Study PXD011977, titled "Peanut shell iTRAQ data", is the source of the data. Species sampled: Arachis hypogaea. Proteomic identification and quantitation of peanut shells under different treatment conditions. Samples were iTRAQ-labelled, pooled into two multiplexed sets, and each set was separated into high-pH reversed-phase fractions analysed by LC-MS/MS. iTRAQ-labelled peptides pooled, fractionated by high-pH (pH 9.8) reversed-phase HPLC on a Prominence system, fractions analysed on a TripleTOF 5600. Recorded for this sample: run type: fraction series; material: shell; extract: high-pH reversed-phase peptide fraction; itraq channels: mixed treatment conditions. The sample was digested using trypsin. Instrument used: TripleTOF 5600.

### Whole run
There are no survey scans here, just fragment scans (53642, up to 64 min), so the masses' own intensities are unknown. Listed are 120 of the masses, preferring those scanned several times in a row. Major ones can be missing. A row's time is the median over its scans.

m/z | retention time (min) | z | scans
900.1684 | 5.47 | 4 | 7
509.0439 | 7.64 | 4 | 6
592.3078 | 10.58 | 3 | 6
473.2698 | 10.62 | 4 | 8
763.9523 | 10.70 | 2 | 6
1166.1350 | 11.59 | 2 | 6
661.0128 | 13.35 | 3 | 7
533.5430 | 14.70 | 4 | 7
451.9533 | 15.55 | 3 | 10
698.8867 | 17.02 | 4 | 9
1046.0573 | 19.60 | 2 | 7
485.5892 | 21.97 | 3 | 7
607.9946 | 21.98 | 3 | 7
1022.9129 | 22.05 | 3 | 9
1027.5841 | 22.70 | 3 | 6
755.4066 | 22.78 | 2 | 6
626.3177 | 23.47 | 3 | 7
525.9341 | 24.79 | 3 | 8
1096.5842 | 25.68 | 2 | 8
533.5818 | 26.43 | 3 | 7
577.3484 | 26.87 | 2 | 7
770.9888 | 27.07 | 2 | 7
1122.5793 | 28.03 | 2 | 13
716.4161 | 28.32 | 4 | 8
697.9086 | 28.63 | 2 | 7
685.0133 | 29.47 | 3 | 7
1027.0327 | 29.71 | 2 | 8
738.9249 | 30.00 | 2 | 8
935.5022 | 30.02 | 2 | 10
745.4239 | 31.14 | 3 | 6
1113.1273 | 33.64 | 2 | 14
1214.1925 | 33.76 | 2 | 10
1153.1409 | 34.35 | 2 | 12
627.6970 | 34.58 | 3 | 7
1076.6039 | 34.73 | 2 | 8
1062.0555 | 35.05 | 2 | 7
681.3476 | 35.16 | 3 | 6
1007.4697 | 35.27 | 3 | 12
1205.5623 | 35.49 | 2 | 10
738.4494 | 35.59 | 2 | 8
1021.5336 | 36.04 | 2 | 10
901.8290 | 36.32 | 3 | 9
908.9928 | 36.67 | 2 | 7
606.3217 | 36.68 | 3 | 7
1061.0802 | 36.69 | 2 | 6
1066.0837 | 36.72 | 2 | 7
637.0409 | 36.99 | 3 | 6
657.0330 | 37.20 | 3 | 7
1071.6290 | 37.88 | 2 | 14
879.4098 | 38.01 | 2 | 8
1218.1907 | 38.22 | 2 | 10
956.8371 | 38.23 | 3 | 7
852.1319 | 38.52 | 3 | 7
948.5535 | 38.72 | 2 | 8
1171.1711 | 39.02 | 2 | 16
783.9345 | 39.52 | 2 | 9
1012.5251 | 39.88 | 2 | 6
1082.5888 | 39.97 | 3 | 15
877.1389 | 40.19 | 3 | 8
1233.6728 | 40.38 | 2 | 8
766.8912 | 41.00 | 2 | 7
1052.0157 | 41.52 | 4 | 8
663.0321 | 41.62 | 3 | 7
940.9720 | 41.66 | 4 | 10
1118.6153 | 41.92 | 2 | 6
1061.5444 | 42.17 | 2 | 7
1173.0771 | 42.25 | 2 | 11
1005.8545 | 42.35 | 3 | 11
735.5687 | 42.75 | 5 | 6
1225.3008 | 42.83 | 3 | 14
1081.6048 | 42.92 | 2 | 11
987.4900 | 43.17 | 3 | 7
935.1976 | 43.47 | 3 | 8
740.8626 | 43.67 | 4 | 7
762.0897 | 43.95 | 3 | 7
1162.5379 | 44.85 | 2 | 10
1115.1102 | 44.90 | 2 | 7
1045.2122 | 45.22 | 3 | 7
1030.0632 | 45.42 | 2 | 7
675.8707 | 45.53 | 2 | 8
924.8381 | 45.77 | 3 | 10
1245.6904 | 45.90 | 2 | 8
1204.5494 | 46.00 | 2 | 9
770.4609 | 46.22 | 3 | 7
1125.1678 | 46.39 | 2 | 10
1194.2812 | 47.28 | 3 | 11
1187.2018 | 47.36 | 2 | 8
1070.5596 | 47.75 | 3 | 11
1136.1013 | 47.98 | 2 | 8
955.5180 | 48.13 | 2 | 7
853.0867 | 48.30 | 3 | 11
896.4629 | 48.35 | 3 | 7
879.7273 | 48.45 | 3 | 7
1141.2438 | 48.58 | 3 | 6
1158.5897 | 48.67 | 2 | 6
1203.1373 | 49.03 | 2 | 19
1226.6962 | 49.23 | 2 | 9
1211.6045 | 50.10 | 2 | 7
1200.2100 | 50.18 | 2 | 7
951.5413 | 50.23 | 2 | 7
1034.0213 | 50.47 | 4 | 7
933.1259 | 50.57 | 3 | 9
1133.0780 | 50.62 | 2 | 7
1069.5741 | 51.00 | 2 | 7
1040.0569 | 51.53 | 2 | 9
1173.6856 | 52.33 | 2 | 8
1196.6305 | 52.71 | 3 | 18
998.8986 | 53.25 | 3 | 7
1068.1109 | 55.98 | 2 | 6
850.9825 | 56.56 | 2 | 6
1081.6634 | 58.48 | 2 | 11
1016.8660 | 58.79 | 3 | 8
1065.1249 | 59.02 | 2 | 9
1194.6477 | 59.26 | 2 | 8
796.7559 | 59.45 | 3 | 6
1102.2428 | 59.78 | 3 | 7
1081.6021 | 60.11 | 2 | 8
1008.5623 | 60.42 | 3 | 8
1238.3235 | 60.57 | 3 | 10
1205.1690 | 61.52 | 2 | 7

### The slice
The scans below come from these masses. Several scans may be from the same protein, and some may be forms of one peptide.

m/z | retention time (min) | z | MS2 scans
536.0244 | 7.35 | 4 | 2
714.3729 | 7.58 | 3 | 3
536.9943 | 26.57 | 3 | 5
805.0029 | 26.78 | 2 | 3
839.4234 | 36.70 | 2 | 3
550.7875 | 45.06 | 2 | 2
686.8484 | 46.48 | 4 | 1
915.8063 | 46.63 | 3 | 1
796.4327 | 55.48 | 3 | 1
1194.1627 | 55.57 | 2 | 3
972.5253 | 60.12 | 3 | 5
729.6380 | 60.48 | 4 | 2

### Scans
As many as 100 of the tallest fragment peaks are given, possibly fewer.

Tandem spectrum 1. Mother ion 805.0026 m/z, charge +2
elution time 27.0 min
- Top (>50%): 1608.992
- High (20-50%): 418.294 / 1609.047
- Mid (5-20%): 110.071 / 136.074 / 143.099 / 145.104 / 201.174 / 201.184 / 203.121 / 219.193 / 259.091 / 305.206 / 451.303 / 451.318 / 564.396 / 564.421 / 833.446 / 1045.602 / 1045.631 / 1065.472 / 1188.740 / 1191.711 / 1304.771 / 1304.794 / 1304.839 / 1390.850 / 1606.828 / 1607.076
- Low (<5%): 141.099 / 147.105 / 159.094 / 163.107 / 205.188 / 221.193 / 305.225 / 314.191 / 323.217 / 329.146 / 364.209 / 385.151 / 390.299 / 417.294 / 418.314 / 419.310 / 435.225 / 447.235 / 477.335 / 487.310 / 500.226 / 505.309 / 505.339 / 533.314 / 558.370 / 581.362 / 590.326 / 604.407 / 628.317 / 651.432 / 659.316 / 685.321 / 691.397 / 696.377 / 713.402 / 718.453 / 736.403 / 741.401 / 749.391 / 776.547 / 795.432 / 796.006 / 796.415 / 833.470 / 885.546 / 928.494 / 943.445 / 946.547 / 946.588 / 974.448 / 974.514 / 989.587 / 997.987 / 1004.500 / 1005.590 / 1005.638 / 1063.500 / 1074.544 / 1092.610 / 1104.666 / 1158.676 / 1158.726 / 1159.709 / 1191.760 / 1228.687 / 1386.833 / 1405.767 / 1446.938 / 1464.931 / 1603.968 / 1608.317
Peak identities:
451.318: y1+ +K[iTRAQ8plex]
564.396: y2+ +I
776.547: y4+ +LV
1005.638: y6+ +ND
1191.711: y8+ +SV
418.294: b1+ +[iTRAQ8plex]-I
604.407: b3+ +SV
718.453: b4+ +N
833.470: b5+ +D
946.547: b6+ +L
1045.631: b7+ +V
1158.726: b8+ +I
487.310: b2-H2O+
390.299: a1+
477.335: a2+
796.006: prec-H2O++
Proposed peptide: [iTRAQ8plex]-ISVNDLVIK[iTRAQ8plex]
Reliability: 0.99

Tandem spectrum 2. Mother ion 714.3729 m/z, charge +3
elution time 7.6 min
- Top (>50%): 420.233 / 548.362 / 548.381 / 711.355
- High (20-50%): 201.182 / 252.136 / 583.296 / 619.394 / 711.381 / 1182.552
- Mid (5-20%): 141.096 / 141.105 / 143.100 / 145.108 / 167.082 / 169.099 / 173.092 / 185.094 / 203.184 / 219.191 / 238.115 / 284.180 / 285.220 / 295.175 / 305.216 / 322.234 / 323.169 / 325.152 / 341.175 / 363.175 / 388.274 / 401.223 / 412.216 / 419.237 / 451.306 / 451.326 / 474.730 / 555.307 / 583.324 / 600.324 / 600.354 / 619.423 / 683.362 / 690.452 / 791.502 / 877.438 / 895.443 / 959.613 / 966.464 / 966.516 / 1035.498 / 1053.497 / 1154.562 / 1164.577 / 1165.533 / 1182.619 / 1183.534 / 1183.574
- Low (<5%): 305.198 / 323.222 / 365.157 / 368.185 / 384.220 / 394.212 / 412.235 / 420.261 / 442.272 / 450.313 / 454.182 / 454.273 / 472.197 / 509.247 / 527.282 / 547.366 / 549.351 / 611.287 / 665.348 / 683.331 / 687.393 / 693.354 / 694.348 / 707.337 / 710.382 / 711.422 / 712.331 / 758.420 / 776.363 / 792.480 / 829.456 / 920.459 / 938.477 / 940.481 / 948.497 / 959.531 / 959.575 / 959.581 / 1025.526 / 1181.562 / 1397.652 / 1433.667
Peak identities:
451.326: y1+ +K[iTRAQ8plex]
548.362: y2+ +P
619.394: y3+ +A
690.452: y4+ +A
791.502: y5+ +T
959.581: y7+ +PA
420.233: b1+ +[iTRAQ8plex]-D
583.296: b2+ +Y
711.355: b3+ +Q
895.443: b5+ +PS
966.464: b6+ +A
1053.497: b7+ +S
1182.552: b8+ +E
693.354: b3-H2O+
694.348: b3-NH3+
877.438: b5-H2O+
1035.498: b7-H2O+
1165.533: b8-NH3+
1433.667: b11-H2O+
555.307: a2+
683.362: a3+
938.477: a6+
1154.562: a8+
412.216: int(PATAA)
472.197: int(PSASE)
Proposed peptide: [iTRAQ8plex]-DYQPSASEPATAAPK[iTRAQ8plex]
Reliability: 0.99

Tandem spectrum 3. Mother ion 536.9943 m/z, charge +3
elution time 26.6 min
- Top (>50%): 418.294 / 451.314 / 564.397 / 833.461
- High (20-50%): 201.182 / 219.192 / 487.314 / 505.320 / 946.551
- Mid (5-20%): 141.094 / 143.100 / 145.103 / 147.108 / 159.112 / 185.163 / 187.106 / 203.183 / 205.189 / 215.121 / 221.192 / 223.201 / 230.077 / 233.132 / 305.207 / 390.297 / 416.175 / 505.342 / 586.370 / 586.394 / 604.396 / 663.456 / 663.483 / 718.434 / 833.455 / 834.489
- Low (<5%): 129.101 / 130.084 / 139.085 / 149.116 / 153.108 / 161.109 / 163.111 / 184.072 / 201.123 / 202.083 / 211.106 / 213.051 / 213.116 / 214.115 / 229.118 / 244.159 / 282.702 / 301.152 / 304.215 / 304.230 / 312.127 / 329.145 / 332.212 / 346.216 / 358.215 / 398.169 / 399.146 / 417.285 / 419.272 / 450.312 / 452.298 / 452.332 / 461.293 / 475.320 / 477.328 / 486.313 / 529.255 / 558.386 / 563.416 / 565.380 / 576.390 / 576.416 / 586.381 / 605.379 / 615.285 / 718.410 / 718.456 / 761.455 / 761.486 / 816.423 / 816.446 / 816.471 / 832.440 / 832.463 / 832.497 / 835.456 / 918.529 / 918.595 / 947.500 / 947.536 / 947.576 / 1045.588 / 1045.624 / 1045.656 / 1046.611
The same neutral mass as scan 1, in a different charge state and at about the same time. Shared peaks include scan 1's b1+, b3+, b5+, b6+, b7+, y1+ and y2+.
Peak identities:
451.314: y1+ +K[iTRAQ8plex]
564.397: y2+ +I
282.702: y2++
663.456: y3+ +V
418.294: b1+ +[iTRAQ8plex]-I
505.320: b2+ +S
604.396: b3+ +V
718.434: b4+ +N
833.461: b5+ +D
946.551: b6+ +L
1045.624: b7+ +V
487.314: b2-H2O+
586.381: b3-H2O+
816.446: b5-NH3+
390.297: a1+
477.328: a2+
576.390: a3+
159.112: int(SV-CO)
187.106: int(SV)
201.123: int(DL-CO)
202.083: int(ND-CO)
229.118: int(DL)
230.077: int(ND)
329.145: int(VND)
416.175: int(SVND)
Proposed peptide: [iTRAQ8plex]-ISVNDLVIK[iTRAQ8plex]
Reliability: 0.99

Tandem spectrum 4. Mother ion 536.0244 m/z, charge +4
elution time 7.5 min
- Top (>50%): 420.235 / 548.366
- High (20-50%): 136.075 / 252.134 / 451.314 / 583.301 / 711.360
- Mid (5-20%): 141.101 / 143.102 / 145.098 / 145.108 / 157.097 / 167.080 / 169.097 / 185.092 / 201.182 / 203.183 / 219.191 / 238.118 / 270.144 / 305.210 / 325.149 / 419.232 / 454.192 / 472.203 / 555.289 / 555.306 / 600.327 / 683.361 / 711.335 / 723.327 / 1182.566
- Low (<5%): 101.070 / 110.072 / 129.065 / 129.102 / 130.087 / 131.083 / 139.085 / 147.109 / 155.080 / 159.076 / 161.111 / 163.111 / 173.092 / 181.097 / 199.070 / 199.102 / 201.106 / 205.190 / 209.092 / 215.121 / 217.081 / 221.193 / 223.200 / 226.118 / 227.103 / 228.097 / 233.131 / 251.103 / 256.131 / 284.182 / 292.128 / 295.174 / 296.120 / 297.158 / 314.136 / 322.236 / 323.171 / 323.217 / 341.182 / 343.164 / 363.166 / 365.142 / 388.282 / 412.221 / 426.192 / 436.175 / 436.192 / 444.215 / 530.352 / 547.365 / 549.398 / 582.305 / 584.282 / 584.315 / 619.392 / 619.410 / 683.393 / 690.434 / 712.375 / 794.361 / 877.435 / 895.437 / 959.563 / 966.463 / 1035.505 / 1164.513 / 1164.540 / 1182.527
Same neutral mass as scan 2, in a different charge state and at about the same time. Shared peaks include that scan's b2+, b3+, b5+, b6+, b8+, y1+, y2+ and y7+.
Peak identities:
451.314: y1+ +K[iTRAQ8plex]
548.366: y2+ +P
619.410: y3+ +A
690.434: y4+ +A
959.563: y7+ +PAT
420.235: b1+ +[iTRAQ8plex]-D
583.301: b2+ +Y
711.360: b3+ +Q
895.437: b5+ +PS
966.463: b6+ +A
1182.566: b8+ +SE
530.352: y2-H2O+
877.435: b5-H2O+
1035.505: b7-H2O+
1164.540: b8-H2O+
555.306: a2+
683.361: a3+
141.101: int(PA-CO)
145.098: int(AT-CO)
155.080: int(AT-H2O)
157.097: int(PS-CO)
159.076: int(SA)
167.080: int(PS-H2O)
169.097: int(PA)
173.092: int(AT)
185.092: int(PS)
199.070: int(SE-H2O)
209.092: int(EP-H2O)
217.081: int(SE)
226.118: int(QP)
227.103: int(EP)
252.134: int(PAT-H2O)
270.144: int(PAT)
292.128: int(YQ)
472.203: int(PSASE)
101.070: Imm-Q
136.075: Imm-Y
305.210: whole tag
Proposed peptide: [iTRAQ8plex]-DYQPSASEPATAAPK[iTRAQ8plex]
Reliability: 0.99

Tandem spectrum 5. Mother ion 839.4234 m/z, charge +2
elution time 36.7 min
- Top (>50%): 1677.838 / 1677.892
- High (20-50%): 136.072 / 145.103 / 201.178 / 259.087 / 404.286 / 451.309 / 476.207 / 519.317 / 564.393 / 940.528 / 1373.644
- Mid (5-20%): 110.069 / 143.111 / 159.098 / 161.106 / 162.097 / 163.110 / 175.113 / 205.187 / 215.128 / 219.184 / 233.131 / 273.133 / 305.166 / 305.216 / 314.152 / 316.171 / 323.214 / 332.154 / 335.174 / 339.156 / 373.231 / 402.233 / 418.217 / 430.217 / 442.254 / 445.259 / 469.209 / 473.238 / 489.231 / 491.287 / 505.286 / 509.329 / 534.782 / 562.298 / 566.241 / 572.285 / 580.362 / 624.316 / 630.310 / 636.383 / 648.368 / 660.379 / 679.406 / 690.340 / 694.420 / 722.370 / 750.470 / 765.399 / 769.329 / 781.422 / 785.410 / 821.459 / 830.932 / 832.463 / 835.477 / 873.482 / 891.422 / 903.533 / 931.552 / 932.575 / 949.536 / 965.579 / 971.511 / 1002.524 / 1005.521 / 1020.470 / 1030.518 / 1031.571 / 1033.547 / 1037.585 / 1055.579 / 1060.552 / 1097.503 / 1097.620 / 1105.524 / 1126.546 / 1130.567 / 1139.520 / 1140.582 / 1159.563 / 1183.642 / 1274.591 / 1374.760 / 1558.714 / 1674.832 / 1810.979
Peak identities:
476.207: y4+
1030.518: y10+
1159.563: y11+ +E
1274.591: y12+ +D
404.286: b1+ +[iTRAQ8plex]-V
519.317: b2+ +D
832.463: b5+ +EAL
830.932: prec-NH3++
305.216: whole tag
Proposed peptide: [iTRAQ8plex]-VDEALAALDEGDR
Reliability: 0.90

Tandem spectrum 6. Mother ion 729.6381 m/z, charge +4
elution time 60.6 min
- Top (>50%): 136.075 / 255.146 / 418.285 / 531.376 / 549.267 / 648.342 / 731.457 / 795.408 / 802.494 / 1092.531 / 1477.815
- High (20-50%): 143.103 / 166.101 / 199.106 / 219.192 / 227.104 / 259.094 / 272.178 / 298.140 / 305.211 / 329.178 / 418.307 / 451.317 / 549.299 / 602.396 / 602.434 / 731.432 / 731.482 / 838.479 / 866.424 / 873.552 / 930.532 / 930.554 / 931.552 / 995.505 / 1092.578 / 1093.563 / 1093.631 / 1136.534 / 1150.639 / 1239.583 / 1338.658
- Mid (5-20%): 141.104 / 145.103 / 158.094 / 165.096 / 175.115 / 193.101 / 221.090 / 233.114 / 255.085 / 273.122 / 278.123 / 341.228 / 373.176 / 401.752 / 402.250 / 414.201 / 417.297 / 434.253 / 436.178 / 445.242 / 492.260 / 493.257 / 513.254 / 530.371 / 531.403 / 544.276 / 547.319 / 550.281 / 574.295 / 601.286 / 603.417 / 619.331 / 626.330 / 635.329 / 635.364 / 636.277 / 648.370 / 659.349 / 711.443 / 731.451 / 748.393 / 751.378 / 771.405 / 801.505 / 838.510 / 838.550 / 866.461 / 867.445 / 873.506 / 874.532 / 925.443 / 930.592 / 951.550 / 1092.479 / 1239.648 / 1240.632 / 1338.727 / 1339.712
Peak identities:
492.260: y4+
549.267: y5+ +G
648.342: y6+ +V
795.408: y7+ +F
866.461: y8+ +A
995.505: y9+ +E
1092.531: y10+ +P
1338.658: y12+ +VF
531.376: b2+ +[iTRAQ8plex]-LL
731.457: b4+ +AE
802.494: b5+ +A
873.552: b6+ +A
930.554: b7+ +G
1093.631: b8+ +Y
1150.639: b9+ +G
158.094: y1-NH3+
255.146: y2-NH3+
1240.632: y24-H2O++
298.140: int(PEA)
329.178: int(SQL)
436.178: int(YGSQ)
544.276: int(PEAFV)
136.075: Imm-Y
305.211: whole tag
Proposed peptide: [iTRAQ8plex]-LLAEAAGYGSQLVVFPEAFVGGYPR
Reliability: 0.99

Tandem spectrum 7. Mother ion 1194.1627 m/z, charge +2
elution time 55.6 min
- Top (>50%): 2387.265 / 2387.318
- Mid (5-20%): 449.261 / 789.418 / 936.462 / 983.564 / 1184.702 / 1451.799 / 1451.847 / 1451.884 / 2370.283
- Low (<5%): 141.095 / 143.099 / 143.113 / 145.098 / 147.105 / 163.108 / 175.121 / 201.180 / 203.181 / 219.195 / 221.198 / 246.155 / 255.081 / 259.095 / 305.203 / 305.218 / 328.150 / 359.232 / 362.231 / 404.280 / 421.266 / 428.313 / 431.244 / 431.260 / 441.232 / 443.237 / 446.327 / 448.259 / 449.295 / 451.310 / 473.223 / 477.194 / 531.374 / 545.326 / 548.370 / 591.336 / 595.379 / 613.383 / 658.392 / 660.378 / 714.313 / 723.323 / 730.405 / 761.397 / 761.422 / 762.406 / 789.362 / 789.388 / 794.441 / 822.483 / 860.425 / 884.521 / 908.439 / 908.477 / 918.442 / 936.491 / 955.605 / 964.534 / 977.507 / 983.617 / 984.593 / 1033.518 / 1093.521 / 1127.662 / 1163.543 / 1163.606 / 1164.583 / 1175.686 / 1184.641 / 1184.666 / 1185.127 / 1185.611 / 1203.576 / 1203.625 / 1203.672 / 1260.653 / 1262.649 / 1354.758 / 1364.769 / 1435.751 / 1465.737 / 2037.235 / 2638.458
Peak identities:
175.121: y1+ +R
246.155: y2+ +A
545.326: y4+ +WL
658.392: y5+ +L
1127.662: y10+
1184.666: y11+ +G
1354.758: y13+ +GI
1451.847: y14+ +P
362.231: b1+ +[iTRAQ8plex]-G
449.261: b2+ +S
789.418: b5+ +PNE
936.462: b6+ +F
1033.518: b7+ +P
1203.625: b9+ +GI
1260.653: b10+ +G
431.260: b2-H2O+
1185.611: b9-H2O+
421.266: a2+
908.477: a6+
1185.127: prec-H2O++
Proposed peptide: [iTRAQ8plex]-GSPNEFPGIGPTSALLWLAR
Reliability: 0.99

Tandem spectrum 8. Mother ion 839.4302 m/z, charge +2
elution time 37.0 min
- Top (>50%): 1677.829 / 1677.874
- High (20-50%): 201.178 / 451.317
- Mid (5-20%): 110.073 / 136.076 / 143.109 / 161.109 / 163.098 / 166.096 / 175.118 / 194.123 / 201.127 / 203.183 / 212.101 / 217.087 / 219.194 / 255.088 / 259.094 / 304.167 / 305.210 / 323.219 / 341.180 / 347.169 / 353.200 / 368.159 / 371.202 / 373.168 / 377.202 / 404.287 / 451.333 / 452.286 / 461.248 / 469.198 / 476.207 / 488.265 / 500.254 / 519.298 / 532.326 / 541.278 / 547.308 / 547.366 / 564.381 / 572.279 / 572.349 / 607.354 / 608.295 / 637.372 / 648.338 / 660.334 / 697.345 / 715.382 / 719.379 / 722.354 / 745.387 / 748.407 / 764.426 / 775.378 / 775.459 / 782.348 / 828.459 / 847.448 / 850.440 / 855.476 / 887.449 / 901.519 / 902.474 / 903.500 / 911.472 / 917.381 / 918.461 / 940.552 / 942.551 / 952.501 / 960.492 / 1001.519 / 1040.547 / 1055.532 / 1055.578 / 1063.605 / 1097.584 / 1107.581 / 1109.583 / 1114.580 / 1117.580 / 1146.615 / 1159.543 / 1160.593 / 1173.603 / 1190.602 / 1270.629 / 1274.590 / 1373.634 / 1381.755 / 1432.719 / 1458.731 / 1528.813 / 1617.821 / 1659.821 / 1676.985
The same precursor as scan 5 and at about the same time. The peaks in common include scan 5's b1+, y4+, y11+ and y12+.
Peak identities:
175.118: y1+ +R
347.169: y3+ +GD
476.207: y4+ +E
1159.543: y11+
1274.590: y12+ +D
404.287: b1+ +[iTRAQ8plex]-V
519.298: b2+ +D
648.338: b3+ +E
719.379: b4+ +A
903.500: b6+ +LA
305.210: whole tag
Proposed peptide: [iTRAQ8plex]-VDEALAALDEGDR
Reliability: 0.90

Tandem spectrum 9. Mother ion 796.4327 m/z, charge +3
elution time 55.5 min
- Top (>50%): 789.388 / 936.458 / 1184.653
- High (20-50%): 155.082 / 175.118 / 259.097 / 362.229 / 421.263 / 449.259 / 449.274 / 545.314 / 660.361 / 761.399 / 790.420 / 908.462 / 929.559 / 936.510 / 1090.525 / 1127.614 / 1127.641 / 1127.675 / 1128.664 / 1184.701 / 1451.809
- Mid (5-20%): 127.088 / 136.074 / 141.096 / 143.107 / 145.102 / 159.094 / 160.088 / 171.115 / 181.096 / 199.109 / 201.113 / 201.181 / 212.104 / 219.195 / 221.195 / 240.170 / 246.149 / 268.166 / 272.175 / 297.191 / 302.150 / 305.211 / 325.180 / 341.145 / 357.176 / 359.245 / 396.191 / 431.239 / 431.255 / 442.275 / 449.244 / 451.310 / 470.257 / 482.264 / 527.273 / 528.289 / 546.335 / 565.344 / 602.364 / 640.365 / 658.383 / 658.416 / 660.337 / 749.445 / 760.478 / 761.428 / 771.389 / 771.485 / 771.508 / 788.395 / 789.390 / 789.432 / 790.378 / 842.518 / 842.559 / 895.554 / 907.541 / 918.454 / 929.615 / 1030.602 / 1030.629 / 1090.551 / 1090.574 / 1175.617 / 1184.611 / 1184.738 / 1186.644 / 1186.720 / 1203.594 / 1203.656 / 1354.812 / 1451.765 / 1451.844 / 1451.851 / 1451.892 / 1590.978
The same neutral mass as scan 7, at another charge and at about the same time. Shared peaks include scan 7's b1+, b2+, b6+, y1+, y4+, y10+ and y14+.
Peak identities:
175.118: y1+ +R
359.245: y3+ +LA
545.314: y4+ +W
658.416: y5+ +L
771.485: y6+ +L
842.518: y7+ +A
929.559: y8+ +S
1030.602: y9+ +T
1127.641: y10+ +P
1184.701: y11+ +G
1451.844: y14+ +PGI
362.229: b1+ +[iTRAQ8plex]-G
449.259: b2+ +S
660.361: b4+ +PN
789.390: b5+ +E
936.458: b6+ +F
1090.551: b8+ +PG
528.289: y4-NH3+
431.255: b2-H2O+
771.389: b5-H2O+
918.454: b6-H2O+
421.263: a2+
790.420: prec-H2O+++
268.166: int(PGI)
302.150: int(FPG)
341.145: int(PNE)
357.176: int(PTSA)
470.257: int(PTSAL)
159.094: Imm-W
305.211: whole tag
Proposed peptide: [iTRAQ8plex]-GSPNEFPGIGPTSALLWLAR
Reliability: 0.99

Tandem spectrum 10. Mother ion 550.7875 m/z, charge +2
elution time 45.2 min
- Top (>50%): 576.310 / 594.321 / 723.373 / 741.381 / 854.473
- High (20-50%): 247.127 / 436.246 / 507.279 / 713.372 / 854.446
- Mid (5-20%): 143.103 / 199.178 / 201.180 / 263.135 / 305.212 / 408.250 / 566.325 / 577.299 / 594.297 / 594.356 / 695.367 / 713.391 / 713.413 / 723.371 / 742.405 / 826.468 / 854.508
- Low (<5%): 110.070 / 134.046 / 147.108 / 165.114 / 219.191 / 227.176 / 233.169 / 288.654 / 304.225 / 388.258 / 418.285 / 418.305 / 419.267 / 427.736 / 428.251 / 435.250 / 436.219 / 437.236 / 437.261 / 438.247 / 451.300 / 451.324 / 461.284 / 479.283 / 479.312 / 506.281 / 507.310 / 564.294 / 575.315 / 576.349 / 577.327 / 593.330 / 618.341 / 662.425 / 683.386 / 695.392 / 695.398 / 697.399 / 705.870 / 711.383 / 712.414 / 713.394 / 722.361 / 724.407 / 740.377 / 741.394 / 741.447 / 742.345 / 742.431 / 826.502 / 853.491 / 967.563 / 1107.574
Peak identities:
134.046: y1+ +D
247.127: y2+ +L
507.279: y4+ +FI
436.246: b1+ +[iTRAQ8plex]-M
594.321: b3+ +AS
741.394: b4+ +F
854.473: b5+ +I
967.563: b6+ +L
576.310: b3-H2O+
723.373: b4-H2O+
408.250: a1+
566.325: a3+
713.394: a4+
199.178: int(IL-CO)
227.176: int(IL)
305.212: whole tag
Proposed peptide: [iTRAQ8plex]-MASFILD
Reliability: 0.75
Not ruled out: [iTRAQ8plex]-MSAFILD (prob. 0.15)

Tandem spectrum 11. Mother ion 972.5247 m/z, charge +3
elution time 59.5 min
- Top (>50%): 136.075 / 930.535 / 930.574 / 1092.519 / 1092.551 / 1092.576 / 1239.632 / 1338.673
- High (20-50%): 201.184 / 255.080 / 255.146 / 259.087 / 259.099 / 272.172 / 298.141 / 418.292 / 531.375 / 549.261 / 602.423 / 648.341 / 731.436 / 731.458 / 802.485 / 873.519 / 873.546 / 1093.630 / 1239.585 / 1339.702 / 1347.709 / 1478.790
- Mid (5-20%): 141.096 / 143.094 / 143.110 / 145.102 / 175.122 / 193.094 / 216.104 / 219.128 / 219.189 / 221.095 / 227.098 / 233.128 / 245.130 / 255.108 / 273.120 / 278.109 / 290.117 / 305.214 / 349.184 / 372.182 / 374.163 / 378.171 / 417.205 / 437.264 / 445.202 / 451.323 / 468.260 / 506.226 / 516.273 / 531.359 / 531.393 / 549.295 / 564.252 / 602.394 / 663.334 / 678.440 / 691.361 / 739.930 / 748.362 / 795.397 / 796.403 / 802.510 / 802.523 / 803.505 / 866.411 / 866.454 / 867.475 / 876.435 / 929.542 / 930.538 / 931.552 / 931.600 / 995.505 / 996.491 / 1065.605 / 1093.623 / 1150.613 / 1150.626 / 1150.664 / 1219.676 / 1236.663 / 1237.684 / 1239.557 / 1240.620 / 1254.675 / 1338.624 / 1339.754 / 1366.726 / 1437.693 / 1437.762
Same neutral mass as scan 6, in a different charge state. Shared peaks include that scan's b7+, b8+, b9+, y6+, y8+, y9+, y10+ and y12+.
Peak identities:
175.122: y1+ +R
272.172: y2+ +P
648.341: y6+
866.454: y8+ +AF
995.505: y9+ +E
1092.551: y10+ +P
1239.632: y11+ +F
1338.673: y12+ +V
1437.762: y13+ +V
418.292: b1+ +[iTRAQ8plex]-L
531.375: b2+ +L
602.423: b3+ +A
731.458: b4+ +E
802.510: b5+ +A
873.546: b6+ +A
930.538: b7+ +G
1093.623: b8+ +Y
1150.626: b9+ +G
1237.684: b10+ +S
1478.790: b12+ +QL
255.146: y2-NH3+
1240.620: y24-H2O++
1219.676: b10-H2O+
1347.709: b11-H2O+
255.108: int(GSQ-H2O)
273.120: int(GSQ)
298.141: int(PEA)
136.075: Imm-Y
305.214: whole tag
Proposed peptide: [iTRAQ8plex]-LLAEAAGYGSQLVVFPEAFVGGYPR
Reliability: 0.99

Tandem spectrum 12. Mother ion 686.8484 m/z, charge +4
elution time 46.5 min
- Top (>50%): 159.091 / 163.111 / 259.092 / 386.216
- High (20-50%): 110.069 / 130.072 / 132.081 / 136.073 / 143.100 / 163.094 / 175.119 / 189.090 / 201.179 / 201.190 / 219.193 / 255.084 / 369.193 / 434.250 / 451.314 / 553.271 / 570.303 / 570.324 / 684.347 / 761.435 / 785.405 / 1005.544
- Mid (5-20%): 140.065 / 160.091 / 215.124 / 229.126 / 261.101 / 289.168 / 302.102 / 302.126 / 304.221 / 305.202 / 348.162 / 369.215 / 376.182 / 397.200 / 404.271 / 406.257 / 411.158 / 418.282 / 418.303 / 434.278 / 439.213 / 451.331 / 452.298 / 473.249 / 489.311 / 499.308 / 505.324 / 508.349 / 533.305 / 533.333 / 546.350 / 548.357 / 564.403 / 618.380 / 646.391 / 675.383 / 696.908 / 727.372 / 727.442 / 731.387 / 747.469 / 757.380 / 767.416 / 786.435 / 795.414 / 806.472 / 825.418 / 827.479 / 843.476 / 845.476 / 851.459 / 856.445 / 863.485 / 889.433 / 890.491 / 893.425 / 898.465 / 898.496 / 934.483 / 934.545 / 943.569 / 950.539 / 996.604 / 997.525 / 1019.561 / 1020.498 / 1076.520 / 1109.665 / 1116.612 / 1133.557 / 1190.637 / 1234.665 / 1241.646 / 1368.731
Peak identities:
175.119: y1+ +R
473.249: y4+ +PSN
570.303: y5+ +P
684.347: y6+ +N
785.405: y7+ +T
898.465: y8+ +L
997.525: y9+ +V
418.303: b1+ +[iTRAQ8plex]-I
546.350: b2+ +Q
863.485: b5+ +EST
1005.544: b7+ +AA
553.271: y5-NH3+
845.476: b5-H2O+
159.091: Imm-W
Proposed peptide: [iTRAQ8plex]-IQESTAALAAADDWVLTNPPSNR
Reliability: 0.98

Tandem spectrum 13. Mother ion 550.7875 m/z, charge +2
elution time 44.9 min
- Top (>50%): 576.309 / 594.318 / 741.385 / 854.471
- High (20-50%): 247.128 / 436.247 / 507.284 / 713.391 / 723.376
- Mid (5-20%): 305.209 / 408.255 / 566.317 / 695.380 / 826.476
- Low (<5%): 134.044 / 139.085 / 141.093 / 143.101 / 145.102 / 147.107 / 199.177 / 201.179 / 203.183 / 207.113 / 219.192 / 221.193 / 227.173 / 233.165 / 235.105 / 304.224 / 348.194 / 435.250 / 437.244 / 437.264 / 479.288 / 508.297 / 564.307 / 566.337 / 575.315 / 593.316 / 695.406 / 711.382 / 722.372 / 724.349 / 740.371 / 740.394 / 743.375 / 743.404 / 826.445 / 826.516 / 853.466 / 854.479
Peak identities:
134.044: y1+ +D
247.128: y2+ +L
436.247: b1+ +[iTRAQ8plex]-M
507.284: b2+ +A
594.318: b3+ +S
741.385: b4+ +F
854.479: b5+ +I
576.309: b3-H2O+
723.376: b4-H2O+
408.255: a1+
479.288: a2+
566.317: a3+
713.391: a4+
826.476: a5+
199.177: int(IL-CO)
227.173: int(IL)
235.105: int(SF)
305.209: whole tag
Proposed peptide: [iTRAQ8plex]-MASFILD
Reliability: 0.99

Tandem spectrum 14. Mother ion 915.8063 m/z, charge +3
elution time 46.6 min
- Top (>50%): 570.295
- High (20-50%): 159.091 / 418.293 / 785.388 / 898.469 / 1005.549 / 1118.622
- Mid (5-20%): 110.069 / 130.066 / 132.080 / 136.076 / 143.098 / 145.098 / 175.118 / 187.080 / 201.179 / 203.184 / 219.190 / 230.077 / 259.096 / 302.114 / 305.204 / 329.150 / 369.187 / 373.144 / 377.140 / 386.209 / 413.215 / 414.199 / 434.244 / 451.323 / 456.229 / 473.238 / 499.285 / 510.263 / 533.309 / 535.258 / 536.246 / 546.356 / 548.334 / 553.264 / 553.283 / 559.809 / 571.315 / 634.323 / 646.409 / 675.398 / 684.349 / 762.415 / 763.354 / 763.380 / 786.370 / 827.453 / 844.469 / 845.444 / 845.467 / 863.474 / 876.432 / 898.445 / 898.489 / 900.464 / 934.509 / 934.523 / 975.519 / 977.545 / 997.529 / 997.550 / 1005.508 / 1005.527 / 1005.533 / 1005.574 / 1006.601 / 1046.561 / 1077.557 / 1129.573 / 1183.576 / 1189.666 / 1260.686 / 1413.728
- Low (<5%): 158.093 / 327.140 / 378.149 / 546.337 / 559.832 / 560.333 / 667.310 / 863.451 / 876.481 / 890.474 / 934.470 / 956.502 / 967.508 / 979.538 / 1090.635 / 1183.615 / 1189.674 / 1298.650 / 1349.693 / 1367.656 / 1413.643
Peak identities:
175.118: y1+ +R
473.238: y4+ +PSN
570.295: y5+ +P
684.349: y6+ +N
785.388: y7+ +T
898.469: y8+ +L
997.550: y9+ +V
1183.615: y10+ +W
1298.650: y11+ +D
418.293: b1+ +[iTRAQ8plex]-I
546.356: b2+ +Q
675.398: b3+ +E
762.415: b4+ +S
863.474: b5+ +T
934.509: b6+ +A
1005.549: b7+ +A
1118.622: b8+ +L
1189.674: b9+ +A
1260.686: b10+ +A
158.093: y1-NH3+
456.229: y4-NH3+
553.264: y5-NH3+
667.310: y6-NH3+
979.538: y9-H2O+
845.467: b5-H2O+
1090.635: a8+
302.114: int(DW)
159.091: Imm-W
Proposed peptide: [iTRAQ8plex]-IQESTAALAAADDWVLTNPPSNR picked at isotope +1
Reliability: 0.99

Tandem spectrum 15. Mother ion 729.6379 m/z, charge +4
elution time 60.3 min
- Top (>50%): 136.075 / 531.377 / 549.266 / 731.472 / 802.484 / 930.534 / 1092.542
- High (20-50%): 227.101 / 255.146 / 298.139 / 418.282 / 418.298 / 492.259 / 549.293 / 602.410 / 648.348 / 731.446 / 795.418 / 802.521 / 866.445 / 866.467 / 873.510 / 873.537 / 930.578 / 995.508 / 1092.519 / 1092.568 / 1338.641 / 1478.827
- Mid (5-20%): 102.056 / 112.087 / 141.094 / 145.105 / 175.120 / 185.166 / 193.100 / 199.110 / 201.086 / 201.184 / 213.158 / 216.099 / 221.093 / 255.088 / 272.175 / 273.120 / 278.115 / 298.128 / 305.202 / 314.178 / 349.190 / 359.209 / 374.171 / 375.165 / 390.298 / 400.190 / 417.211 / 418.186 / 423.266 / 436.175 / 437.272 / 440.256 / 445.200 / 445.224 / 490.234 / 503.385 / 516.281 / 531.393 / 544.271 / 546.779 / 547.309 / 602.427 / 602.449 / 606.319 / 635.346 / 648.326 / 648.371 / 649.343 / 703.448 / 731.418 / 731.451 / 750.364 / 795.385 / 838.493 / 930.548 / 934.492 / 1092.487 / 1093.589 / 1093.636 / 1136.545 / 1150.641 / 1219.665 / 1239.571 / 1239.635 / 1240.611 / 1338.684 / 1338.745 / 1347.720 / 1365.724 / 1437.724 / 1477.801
The same precursor as scan 6 and at about the same time. The peaks in common include that scan's b9+, y4+, y6+, y7+, y8+, y9+, y10+ and y12+.
Peak identities:
175.120: y1+ +R
272.175: y2+ +P
492.259: y4+ +GY
648.348: y6+ +VG
795.418: y7+ +F
866.445: y8+ +A
995.508: y9+ +E
1092.542: y10+ +P
546.779: y10++
1239.635: y11+ +F
1338.684: y12+ +V
1437.724: y13+ +V
418.298: b1+ +[iTRAQ8plex]-L
531.377: b2+ +L
602.410: b3+ +A
731.451: b4+ +E
802.484: b5+ +A
873.537: b6+ +A
930.548: b7+ +G
1093.636: b8+ +Y
1150.641: b9+ +G
1365.724: b11+ +SQ
1478.827: b12+ +L
255.146: y2-NH3+
1240.611: y24-H2O++
1219.665: b10-H2O+
1347.720: b11-H2O+
390.298: a1+
503.385: a2+
185.166: int(LV-CO)
199.110: int(PE-CO)
201.086: int(AE)
213.158: int(LV)
216.099: int(SQ)
221.093: int(GY)
227.101: int(PE)
273.120: int(GSQ)
278.115: int(GYG)
298.139: int(PEA)
374.171: int(FPE)
375.165: int(GGYP)
102.056: Imm-E
112.087: Imm-R-NH3
136.075: Imm-Y
Proposed peptide: [iTRAQ8plex]-LLAEAAGYGSQLVVFPEAFVGGYPR
Reliability: 0.99

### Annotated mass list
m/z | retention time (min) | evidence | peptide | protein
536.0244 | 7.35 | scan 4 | [iTRAQ8plex]-DYQPSASEPATAAPK[iTRAQ8plex] | Acetyltransferase component of pyruvate dehydrogenase complex (A0A444XGN0)
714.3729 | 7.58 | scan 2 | [iTRAQ8plex]-DYQPSASEPATAAPK[iTRAQ8plex] | Acetyltransferase component of pyruvate dehydrogenase complex (A0A444XGN0)
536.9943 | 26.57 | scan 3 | [iTRAQ8plex]-ISVNDLVIK[iTRAQ8plex] | Acetyltransferase component of pyruvate dehydrogenase complex (A0A444XGN0)
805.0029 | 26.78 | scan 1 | [iTRAQ8plex]-ISVNDLVIK[iTRAQ8plex] | Acetyltransferase component of pyruvate dehydrogenase complex (A0A444XGN0)
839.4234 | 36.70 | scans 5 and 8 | [iTRAQ8plex]-VDEALAALDEGDR | Exocyst component Exo84 C-terminal domain-containing protein (A0A445DLH5)
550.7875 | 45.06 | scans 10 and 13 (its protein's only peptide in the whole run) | [iTRAQ8plex]-MASFILD | Alpha/beta hydrolase fold-3 domain-containing protein (A0A444Z7K0) (rests on one peptide)
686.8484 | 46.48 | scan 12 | [iTRAQ8plex]-IQESTAALAAADDWVLTNPPSNR | Exocyst component Exo84 C-terminal domain-containing protein (A0A445DLH5)
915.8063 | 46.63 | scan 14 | [iTRAQ8plex]-IQESTAALAAADDWVLTNPPSNR picked at isotope +1 | Exocyst component Exo84 C-terminal domain-containing protein (A0A445DLH5)
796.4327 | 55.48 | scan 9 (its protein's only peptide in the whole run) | [iTRAQ8plex]-GSPNEFPGIGPTSALLWLAR | Probable glutamyl endopeptidase, chloroplastic (A0A445CMP0) (rests on one peptide)
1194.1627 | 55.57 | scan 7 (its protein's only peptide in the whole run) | [iTRAQ8plex]-GSPNEFPGIGPTSALLWLAR | Probable glutamyl endopeptidase, chloroplastic (A0A445CMP0) (rests on one peptide)
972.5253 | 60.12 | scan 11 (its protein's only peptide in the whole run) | [iTRAQ8plex]-LLAEAAGYGSQLVVFPEAFVGGYPR | 3-cyanoalanine hydratase (A0A445A437) (rests on one peptide)
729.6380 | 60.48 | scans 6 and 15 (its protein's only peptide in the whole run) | [iTRAQ8plex]-LLAEAAGYGSQLVVFPEAFVGGYPR | 3-cyanoalanine hydratase (A0A445A437) (rests on one peptide)

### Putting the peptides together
- Scans 1, 2, 3 and 4: 2 peptides of Acetyltransferase component of pyruvate dehydrogenase complex (Ahy_B09g095838, A0A444XGN0). These scans cover residues 201-215 and 369-377 of its 543 residues.
- Scans 5, 8, 12 and 14: 2 peptides of Exocyst component Exo84 C-terminal domain-containing protein (Ahy_A04g021643, A0A445DLH5). These scans cover residues 165-177 and 380-402 of its 768 residues.